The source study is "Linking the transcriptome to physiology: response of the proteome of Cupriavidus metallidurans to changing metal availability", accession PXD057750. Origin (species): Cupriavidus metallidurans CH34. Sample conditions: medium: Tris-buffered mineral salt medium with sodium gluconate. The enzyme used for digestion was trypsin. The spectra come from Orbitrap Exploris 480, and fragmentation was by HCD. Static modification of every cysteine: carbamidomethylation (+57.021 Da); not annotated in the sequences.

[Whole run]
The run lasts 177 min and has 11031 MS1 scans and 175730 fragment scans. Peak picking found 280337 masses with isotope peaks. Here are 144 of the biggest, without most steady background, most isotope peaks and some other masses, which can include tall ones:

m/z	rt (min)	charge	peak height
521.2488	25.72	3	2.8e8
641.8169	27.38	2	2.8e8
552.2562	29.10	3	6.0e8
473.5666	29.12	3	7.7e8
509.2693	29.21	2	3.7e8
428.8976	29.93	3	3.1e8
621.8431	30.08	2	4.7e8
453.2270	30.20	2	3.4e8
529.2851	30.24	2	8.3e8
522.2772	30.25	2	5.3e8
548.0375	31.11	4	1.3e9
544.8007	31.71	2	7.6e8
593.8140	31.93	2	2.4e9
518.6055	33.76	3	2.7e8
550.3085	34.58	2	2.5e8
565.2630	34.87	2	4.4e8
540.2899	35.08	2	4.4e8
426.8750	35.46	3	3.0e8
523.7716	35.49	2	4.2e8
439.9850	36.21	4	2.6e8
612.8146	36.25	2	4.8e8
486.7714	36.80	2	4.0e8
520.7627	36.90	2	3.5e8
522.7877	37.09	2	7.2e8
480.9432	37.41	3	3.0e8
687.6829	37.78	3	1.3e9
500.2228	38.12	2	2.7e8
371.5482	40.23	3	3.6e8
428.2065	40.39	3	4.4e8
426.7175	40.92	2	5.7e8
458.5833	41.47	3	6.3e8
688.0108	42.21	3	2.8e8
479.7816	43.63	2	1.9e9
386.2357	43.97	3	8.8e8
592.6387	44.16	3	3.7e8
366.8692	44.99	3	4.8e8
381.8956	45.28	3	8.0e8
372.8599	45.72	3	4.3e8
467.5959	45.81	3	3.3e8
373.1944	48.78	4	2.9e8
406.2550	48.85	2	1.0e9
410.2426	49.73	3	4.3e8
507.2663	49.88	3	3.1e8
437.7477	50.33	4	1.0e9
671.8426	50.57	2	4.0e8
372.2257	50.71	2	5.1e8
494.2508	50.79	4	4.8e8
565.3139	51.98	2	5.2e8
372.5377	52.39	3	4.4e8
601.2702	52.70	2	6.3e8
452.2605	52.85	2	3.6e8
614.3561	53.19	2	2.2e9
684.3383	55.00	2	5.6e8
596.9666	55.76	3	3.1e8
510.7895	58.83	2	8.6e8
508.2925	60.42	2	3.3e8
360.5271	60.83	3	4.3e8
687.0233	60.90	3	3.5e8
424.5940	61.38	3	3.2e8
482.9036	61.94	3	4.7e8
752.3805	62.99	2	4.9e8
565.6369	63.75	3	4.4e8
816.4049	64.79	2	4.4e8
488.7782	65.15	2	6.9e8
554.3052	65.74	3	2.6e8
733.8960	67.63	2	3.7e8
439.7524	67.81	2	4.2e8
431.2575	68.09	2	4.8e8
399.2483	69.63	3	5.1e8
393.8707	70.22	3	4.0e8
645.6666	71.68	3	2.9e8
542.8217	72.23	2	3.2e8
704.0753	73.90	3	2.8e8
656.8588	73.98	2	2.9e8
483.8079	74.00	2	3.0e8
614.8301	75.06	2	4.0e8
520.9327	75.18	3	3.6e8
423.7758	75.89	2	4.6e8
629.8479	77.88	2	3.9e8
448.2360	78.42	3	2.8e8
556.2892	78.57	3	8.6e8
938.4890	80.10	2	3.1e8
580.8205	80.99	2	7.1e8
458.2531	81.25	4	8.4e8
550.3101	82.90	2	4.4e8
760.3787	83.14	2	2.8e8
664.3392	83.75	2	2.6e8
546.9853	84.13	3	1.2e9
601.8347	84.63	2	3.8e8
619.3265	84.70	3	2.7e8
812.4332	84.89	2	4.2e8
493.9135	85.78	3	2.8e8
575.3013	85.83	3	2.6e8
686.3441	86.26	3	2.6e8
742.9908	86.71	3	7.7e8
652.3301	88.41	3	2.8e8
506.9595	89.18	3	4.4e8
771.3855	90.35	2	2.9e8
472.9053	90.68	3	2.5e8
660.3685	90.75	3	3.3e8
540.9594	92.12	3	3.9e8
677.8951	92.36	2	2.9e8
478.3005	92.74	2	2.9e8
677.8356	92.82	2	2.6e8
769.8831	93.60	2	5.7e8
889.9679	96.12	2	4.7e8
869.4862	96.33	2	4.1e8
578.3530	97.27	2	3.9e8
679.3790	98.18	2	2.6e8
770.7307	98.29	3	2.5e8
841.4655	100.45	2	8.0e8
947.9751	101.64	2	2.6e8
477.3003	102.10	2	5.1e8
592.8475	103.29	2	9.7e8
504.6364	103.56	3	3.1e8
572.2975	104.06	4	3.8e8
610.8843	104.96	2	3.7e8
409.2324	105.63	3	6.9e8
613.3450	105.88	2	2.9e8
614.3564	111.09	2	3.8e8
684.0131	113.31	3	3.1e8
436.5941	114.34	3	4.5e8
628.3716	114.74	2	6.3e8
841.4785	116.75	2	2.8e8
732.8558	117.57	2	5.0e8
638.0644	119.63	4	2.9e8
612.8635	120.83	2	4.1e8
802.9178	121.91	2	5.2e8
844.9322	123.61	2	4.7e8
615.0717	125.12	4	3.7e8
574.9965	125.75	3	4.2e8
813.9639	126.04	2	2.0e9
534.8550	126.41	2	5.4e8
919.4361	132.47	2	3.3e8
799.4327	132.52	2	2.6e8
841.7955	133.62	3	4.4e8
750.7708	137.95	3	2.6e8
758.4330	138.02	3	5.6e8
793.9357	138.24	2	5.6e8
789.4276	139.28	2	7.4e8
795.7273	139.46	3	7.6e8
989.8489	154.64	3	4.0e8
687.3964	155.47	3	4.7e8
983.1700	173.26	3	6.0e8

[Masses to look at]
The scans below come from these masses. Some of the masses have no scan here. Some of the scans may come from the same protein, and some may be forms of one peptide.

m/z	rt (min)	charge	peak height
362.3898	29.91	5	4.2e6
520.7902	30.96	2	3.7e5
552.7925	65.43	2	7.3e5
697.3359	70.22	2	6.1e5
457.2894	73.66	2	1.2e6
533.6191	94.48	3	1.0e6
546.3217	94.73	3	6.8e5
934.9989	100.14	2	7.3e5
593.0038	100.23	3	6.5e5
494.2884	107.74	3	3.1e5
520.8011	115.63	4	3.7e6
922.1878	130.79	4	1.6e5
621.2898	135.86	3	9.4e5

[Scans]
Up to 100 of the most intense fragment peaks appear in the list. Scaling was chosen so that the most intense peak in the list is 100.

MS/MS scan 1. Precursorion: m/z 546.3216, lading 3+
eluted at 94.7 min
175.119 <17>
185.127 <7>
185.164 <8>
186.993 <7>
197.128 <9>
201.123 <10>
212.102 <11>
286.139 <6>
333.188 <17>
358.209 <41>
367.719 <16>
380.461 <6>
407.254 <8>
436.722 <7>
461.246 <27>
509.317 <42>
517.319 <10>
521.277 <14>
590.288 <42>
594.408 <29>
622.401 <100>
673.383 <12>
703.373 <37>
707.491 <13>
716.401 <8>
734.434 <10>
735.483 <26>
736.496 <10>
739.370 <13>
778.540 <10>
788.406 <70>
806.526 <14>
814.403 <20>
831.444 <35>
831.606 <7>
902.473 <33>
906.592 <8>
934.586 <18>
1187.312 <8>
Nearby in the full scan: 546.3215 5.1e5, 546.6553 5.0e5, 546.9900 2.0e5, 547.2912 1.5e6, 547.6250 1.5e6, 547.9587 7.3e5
Fragment annotation: y1 +R (175.119), y3 +SA (333.188), y4 +Q (461.246), y5 +E (590.288), y6 +L (703.373), y7 +Q (831.444), y8 +A (902.473), b5 (509.317), b6 +L (622.401), b7 +L (735.483), b8 +A (806.526), b9 +Q (934.586), y7-NH3 (814.403), a6 (594.408), a7 (707.491), a9 (906.592), internal-IA (185.127)
Proposed peptide: RIAPALLAQLEQSAR [99%]

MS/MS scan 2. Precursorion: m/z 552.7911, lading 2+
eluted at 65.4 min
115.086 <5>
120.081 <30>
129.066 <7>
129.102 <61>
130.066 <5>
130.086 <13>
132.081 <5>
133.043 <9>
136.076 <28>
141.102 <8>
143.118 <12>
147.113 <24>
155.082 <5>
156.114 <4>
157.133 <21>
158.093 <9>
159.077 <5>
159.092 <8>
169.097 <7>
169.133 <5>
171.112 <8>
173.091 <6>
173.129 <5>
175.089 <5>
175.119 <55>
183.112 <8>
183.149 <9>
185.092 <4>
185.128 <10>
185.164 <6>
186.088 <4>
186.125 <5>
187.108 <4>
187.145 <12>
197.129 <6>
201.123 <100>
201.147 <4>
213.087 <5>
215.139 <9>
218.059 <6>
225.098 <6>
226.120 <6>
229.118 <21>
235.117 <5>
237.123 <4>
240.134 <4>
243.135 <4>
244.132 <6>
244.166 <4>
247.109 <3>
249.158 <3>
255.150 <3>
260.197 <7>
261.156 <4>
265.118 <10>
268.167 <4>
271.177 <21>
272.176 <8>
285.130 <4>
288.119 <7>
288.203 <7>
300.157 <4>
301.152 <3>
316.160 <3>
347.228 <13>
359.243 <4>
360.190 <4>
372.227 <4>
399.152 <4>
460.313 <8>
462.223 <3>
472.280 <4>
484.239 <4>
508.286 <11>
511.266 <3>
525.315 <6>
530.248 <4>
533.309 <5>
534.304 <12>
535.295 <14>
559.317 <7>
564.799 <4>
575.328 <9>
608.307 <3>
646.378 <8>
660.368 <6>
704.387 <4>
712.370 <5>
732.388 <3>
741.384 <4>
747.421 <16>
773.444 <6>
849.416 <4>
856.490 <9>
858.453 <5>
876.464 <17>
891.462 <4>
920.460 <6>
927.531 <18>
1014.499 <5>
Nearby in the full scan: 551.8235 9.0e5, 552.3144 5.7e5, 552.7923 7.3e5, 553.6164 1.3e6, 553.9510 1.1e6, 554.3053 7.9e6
Fragment annotation: y1 +K (147.113), y2 +I (260.197), y3 +S (347.228), y4 +I (460.313), y6 +AD (646.378), y7 +T (747.421), y8 +E (876.464), b2 +DL (229.118), b5 +ETA (530.248), y1-H2O (129.102), y1-NH3 (130.086), y8-H2O (858.453), a2 (201.123), internal-TAD (288.119), internal-ADI (300.157)
Proposed peptide: DLETADISIK [99%]

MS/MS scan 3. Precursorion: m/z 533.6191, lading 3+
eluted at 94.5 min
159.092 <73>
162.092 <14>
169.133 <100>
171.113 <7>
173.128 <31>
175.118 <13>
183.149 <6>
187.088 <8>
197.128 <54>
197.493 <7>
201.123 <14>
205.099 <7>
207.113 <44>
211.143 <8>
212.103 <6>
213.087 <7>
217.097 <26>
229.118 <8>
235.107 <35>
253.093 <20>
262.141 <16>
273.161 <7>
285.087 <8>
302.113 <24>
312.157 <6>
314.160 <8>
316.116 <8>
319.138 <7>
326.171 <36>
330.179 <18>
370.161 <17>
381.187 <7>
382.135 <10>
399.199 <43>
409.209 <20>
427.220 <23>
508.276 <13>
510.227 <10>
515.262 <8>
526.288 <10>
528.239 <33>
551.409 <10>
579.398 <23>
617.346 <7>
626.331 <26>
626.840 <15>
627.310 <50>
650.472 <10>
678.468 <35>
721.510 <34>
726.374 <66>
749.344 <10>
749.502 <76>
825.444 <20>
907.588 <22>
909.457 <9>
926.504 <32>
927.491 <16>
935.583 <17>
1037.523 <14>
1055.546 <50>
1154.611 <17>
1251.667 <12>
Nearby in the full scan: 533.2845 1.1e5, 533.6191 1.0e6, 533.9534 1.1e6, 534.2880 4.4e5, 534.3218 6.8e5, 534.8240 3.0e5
Fragment annotation: y2 +DK (262.141), y3 +H (399.199), y4 +E (528.239), y5 +V (627.310), y5²⁺ (314.160), y6 +V (726.374), y7 +V (825.444), y8 +T (926.504), y9 +E (1055.546), y10 +V (1154.611), y11 +P (1251.667), y11²⁺ (626.331), b2 +FS (235.107), y3-H2O (381.187), y4-H2O (510.227), y8-NH3 (909.457), y9-H2O (1037.523), b2-H2O (217.097), b3-H2O (330.179), a2 (207.113), internal-PVE (326.171), internal-EHD (382.135), internal-PVET (427.220), internal-PVETV (526.288)
Proposed peptide: FSLPVETVVVEHDK [99%]

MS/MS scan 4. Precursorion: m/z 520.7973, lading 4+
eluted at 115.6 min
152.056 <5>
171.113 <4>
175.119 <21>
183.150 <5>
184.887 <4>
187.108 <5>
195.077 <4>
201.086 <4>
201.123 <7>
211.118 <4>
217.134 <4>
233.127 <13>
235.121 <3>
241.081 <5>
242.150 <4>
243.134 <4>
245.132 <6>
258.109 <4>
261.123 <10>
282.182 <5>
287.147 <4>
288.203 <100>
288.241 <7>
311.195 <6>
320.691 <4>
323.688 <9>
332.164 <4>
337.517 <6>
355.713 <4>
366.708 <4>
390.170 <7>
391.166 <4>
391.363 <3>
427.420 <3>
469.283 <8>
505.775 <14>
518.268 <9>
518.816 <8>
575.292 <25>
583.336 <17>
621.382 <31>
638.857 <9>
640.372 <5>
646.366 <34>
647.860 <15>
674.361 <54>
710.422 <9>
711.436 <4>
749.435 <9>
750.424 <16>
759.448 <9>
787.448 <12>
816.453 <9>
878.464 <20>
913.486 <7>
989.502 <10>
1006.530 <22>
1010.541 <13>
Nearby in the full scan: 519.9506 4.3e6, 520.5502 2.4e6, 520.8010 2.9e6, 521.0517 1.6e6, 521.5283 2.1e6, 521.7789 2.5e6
Fragment annotation: y1 +R (175.119), y2 +I (288.203), y6 (710.422), y6²⁺ (355.713), y8²⁺ +AR (469.283), y9²⁺ +V (518.816), y10²⁺ +E (583.336), b4 (518.268), b5 +G (575.292), b6 +V (674.361), b7 +L (787.448), y11-NH3²⁺ (638.857), b2-NH3 (287.147), a6 (646.366), a7 (759.448), internal-VA (171.113), internal-LQ (242.150), internal-QE (258.109)
Proposed peptide: FRVDGVLQEVARPPLDIR [99%]
Looks chimeric with: VSLMLEETGLPYEPHLVR/4 at m/z 521.53, with b2 (187.108), y5 (621.382), y6 (750.424), y7 (913.486), y8 (1010.541)

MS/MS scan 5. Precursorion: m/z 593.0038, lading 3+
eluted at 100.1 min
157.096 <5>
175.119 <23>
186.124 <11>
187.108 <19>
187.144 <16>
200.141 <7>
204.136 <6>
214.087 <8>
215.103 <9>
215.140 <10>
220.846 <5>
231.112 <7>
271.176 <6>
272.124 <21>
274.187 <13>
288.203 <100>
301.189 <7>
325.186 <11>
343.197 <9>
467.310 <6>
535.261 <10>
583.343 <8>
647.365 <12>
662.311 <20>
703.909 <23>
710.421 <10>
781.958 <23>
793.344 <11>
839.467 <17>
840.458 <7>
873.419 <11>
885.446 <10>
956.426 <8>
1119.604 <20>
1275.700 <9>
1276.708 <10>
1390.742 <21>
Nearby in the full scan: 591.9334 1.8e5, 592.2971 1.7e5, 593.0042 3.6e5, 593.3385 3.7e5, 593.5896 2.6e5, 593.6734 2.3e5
Compared with scan 4, this peptide measures about 303.17 Da lighter. Recurring here: scan 4's y1, y2, y6 and y10²⁺. Shifted by that mass: scan 4's b4 to 215.103 (b2 here), b5 to 272.124 (b3 here).
Fragment annotation: y1 +R (175.119), y2 +I (288.203), y6 (710.421), y10²⁺ (583.343), y11²⁺ +Q (647.365), y12²⁺ +L (703.909), y14²⁺ +GV (781.958), y15²⁺ +D (839.467), b2 +VD (215.103), b3 +G (272.124), y2-NH3 (271.176), y11-NH3 (1276.708), a2 (187.108), internal-GV (157.096)
Proposed peptide: VDGVLQEVARPPLDIR [99%]

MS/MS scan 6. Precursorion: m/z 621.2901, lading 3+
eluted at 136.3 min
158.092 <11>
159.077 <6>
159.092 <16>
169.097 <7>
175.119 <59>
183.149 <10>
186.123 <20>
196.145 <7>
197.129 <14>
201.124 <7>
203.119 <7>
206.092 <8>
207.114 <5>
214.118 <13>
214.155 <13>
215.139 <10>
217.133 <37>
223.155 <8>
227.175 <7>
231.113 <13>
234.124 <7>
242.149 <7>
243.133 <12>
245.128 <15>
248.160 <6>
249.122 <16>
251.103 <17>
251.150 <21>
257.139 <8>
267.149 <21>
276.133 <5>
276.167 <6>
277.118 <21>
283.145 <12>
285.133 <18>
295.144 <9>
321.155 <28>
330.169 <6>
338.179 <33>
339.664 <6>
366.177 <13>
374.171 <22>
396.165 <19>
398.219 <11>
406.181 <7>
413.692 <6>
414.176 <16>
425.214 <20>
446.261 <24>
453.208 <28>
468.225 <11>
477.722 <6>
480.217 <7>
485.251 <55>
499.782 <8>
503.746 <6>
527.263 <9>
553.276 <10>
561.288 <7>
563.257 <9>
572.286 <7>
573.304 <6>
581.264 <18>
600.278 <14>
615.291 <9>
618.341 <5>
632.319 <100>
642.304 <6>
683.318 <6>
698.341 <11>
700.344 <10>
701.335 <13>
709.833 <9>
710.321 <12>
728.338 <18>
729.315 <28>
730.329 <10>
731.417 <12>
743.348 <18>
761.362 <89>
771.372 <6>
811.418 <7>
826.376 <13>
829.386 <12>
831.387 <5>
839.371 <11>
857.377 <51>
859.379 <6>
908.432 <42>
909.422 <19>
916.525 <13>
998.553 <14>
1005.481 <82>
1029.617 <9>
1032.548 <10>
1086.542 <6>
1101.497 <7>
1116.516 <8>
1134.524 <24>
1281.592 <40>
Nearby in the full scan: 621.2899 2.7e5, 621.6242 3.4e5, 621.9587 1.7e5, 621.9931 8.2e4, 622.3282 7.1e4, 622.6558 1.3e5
Fragment annotation: y1 +R (175.119), y2 +Y (338.179), y3 +F (485.251), y4 +F (632.319), y5 +E (761.362), y6 +F (908.432), y7 +P (1005.481), y8 +E (1134.524), y9 +F (1281.592), y10²⁺ +H (709.833), b6 (581.264), b7 +F (728.338), b8 +E (857.377), b9²⁺ +P (477.722), b10 +F (1101.497), y1-NH3 (158.092), y2-NH3 (321.155), y3-NH3 (468.225), y5-H2O (743.348), y8-H2O (1116.516), b6-H2O (563.257), b7-H2O (710.321), b8-H2O (839.371), a6 (553.276), a7 (700.344), a8 (829.386), p-H2O³⁺ (615.291), internal-AS (159.077), internal-PF-CO (217.133), internal-LH-CO (223.155), internal-PF (245.128), internal-FE-CO (249.122), internal-LH (251.150), internal-HF-CO (257.139), internal-FF-CO (267.149), internal-FE (277.118), internal-HF (285.133), internal-FF (295.144), internal-DLH (366.177), internal-FEP (374.171), internal-HFE-H2O (396.165), internal-LHF (398.219), internal-HFE (414.176), internal-SDLH (453.208), internal-LHFE (527.263)
Proposed peptide: GASDLHFEPFEFFYR [99%]

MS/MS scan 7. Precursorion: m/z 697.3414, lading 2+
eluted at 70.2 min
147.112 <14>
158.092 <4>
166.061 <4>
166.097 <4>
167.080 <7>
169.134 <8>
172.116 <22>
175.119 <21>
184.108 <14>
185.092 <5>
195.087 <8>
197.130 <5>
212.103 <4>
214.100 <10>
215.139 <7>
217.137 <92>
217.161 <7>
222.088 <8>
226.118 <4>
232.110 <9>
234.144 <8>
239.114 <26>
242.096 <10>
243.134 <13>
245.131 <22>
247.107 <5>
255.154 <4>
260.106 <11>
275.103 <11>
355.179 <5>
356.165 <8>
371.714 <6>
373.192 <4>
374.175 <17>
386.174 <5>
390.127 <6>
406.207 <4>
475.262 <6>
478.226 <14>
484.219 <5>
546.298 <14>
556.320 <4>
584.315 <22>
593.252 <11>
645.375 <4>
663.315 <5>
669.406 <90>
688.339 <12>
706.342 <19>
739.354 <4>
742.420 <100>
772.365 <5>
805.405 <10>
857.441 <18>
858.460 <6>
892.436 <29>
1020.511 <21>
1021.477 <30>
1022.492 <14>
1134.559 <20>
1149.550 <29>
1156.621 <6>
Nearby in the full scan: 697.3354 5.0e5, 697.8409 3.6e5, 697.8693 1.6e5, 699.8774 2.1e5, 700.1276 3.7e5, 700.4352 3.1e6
Fragment annotation: y1 +R (175.119), y5 (475.262), y6 +A (546.298), y8 +PV (742.420), y8²⁺ (371.714), y9 +D (857.441), y10 +Y (1020.511), y11 +E (1149.550), b2 +MI (245.131), b3 +E (374.175), y1-NH3 (158.092), b3-H2O (356.165), a2 (217.137), p-H2O²⁺ (688.339), internal-PV-CO (169.134), internal-PV (197.130), internal-IE-CO (215.139), internal-IE (243.134)
Proposed peptide: MIEYDPVAAASAR [99%]
Looks chimeric with: QMIESVLDESSR/2 at m/z 697.33, with b2 (260.106), b3 (373.192), y4 (478.226), y5 (593.252), y7 (805.405), y8 (892.436), y9 (1021.477), y10 (1134.559)

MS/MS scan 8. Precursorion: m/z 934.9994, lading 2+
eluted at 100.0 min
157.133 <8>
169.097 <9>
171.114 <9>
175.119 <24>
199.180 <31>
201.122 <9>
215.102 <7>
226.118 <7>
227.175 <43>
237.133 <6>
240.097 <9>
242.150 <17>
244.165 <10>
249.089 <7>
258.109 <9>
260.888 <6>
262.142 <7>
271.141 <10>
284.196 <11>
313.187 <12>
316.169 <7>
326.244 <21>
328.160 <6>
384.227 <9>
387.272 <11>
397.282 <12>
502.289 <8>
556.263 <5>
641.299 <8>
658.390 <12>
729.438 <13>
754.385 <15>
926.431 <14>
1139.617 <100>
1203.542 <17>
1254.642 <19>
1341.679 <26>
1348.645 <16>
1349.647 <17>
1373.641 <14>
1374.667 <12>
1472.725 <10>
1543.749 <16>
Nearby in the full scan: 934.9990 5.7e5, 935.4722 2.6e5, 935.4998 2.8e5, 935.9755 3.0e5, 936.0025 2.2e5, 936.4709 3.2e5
Fragment annotation: y1 +R (175.119), y3 +VI (387.272), y6 +GVD (658.390), y11 (1139.617), y12 +D (1254.642), y13 +S (1341.679), y14 +M (1472.725), y15 +A (1543.749), b2 +LI (227.175), b3 +V (326.244), b4 +A (397.282), a2 (199.180), internal-PA (169.097), internal-VA (171.114), internal-VD (215.102), internal-IVA (284.196)
Proposed peptide: LIVAMSDPANQAGVDVIR [99%]

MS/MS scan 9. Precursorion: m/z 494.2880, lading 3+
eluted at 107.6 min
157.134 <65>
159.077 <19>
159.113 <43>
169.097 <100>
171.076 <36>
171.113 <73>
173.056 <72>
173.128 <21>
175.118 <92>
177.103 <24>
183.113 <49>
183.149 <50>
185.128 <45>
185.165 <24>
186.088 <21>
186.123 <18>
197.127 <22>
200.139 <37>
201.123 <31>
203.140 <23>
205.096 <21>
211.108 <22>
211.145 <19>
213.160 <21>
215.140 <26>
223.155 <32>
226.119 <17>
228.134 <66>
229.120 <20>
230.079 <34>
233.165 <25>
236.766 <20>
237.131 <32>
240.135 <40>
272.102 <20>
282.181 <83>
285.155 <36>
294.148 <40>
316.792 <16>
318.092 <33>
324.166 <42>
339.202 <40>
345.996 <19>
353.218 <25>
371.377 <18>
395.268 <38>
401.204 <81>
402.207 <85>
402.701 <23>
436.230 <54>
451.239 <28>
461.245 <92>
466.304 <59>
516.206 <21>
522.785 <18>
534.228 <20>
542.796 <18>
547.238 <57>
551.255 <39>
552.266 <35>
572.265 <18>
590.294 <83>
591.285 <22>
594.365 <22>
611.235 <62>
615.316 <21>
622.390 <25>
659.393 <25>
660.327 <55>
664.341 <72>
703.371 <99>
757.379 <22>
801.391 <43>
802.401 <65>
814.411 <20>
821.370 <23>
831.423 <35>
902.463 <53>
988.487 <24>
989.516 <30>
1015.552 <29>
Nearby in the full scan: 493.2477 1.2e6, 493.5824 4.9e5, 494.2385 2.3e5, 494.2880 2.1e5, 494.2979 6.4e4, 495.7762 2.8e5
Relative to scan 1, this peptide measures about 156.10 Da lighter. Shared peaks include scan 1's y1, y4, y5, y6 and y8. Shifted by that mass: scan 1's b5 to 353.218 (b4 here), b6 to 466.304 (b5 here).
Fragment annotation: y1 +R (175.118), y4 +QSA (461.245), y5 +E (590.294), y6 +L (703.371), y7 +Q (831.423), y8 +A (902.463), y9 +L (1015.552), b2 +IA (185.128), b3 +P (282.181), b4 +A (353.218), b5 +L (466.304), y7-NH3 (814.411), a2 (157.134), internal-APA (240.135)
Proposed peptide: IAPALLAQLEQSAR [99%]
Looks chimeric with: DGGFLSVHIDFNR/3 at m/z 492.91, with b2 (173.056), b3 (230.079), y3 (436.230), y4 (551.255), y5 (664.341)

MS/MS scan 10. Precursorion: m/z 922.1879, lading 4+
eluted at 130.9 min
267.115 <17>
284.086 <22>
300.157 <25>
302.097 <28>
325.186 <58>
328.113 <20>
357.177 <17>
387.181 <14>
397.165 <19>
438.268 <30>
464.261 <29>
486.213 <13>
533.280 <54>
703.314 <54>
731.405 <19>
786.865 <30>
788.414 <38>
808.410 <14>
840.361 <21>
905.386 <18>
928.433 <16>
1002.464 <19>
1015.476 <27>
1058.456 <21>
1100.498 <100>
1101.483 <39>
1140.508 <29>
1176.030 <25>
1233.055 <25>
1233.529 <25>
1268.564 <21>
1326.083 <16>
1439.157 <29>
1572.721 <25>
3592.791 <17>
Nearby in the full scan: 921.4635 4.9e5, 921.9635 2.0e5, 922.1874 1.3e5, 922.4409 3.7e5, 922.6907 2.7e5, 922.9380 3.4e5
Fragment annotation: y6 (703.314), y7 +H (840.361), y9 +PY (1100.498), y13 (1572.721), y13²⁺ (786.865), b3 +EGD (302.097), b5 +LA (486.213), b3-H2O (284.086), b4-H2O (397.165), internal-PQV (325.186), internal-GDLA (357.177), internal-PQVL (438.268)
Proposed peptide: EGDLAPQVLIDAGFQESDLDGTWKPYHPVGCDR [60%]

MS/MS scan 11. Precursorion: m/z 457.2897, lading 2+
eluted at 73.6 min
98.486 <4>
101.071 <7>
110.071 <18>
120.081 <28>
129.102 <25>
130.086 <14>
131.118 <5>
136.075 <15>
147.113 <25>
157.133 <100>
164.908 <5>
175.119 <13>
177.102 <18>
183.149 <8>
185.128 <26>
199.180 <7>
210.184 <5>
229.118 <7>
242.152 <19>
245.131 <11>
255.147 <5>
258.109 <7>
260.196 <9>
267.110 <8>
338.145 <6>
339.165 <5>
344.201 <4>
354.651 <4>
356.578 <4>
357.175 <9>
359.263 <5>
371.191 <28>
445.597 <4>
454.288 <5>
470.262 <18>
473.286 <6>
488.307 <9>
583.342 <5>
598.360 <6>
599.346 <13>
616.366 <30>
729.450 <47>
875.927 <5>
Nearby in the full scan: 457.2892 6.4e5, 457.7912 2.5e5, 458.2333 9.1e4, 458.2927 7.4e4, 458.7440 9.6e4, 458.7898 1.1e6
Fragment annotation: y1 +K (147.113), y2 +I (260.196), y3 +V (359.263), y4 +E (488.307), y5 +Q (616.366), y6 +L (729.450), b2 +AL (185.128), y1-H2O (129.102), y1-NH3 (130.086), y5-H2O (598.360), a2 (157.133), internal-EV (229.118), internal-LQ (242.152), internal-QE (258.109), internal-QEV-H2O (339.165), internal-QEV (357.175), internal-LQE (371.191), internal-LQEV (470.262), imm Q (101.071)
Proposed peptide: ALLQEVIK [99%]

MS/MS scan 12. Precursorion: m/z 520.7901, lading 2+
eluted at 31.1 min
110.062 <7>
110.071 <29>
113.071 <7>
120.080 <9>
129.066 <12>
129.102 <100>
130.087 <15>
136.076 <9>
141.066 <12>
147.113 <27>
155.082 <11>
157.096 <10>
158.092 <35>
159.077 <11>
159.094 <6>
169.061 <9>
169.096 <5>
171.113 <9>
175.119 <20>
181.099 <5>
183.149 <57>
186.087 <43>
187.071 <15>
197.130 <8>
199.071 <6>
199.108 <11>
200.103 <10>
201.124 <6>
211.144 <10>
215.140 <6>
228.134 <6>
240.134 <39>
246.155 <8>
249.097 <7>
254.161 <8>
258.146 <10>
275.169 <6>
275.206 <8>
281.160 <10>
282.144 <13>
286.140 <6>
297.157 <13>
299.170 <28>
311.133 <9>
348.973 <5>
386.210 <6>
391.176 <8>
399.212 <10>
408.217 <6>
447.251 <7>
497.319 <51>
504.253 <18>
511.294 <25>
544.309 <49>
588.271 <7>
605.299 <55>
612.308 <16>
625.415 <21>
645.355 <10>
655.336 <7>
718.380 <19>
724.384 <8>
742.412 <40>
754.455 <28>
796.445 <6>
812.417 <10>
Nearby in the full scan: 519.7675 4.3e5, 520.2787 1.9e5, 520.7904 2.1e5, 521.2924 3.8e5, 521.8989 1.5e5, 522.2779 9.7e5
Fragment annotation: y1 +K (147.113), y2 +Q (275.169), y4 +TA (447.251), y5 +P (544.309), y6 +T (645.355), y7 +P (742.412), b2 +NA (186.087), b3 +L (299.170), y1-H2O (129.102), y1-NH3 (130.087), y2-NH3 (258.146), y7-H2O (724.384), b2-NH3 (169.061), b3-H2O (281.160), b3-NH3 (282.144), a2 (158.092), a2+i (159.094)
Proposed peptide: NALPTPTAQK [99%]

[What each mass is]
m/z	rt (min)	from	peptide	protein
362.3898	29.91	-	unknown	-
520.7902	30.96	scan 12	NALPTPTAQK	pilB
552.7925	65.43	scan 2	DLETADISIK	pilB
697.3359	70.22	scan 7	MIEYDPVAAASAR	pilB
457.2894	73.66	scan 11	ALLQEVIK	pilB
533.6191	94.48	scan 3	FSLPVETVVVEHDK	pilB
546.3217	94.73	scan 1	RIAPALLAQLEQSAR	pilB
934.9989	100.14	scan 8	LIVAMSDPANQAGVDVIR	pilB
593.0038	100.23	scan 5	VDGVLQEVARPPLDIR	pilB
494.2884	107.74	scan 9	IAPALLAQLEQSAR	pilB
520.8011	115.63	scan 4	FRVDGVLQEVARPPLDIR	pilB
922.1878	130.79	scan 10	EGDLAPQVLIDAGFQESDLDGTWKPYHPVGCDR (uncertain)	pilB, if the peptide is right
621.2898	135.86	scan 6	GASDLHFEPFEFFYR	pilB

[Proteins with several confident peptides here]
- Scans 1, 2, 3, 4, 5, 6, 7, 8, 9, 11 and 12: 11 peptides of Type IV pilus assembly protein PilB (pilB, Q1LIP6). These scans cover residues 12-26, 95-112, 115-128, 145-167, 195-209, 212-229, 315-322 and 405-414 of its 573 residues. Scan 10 may belong here too.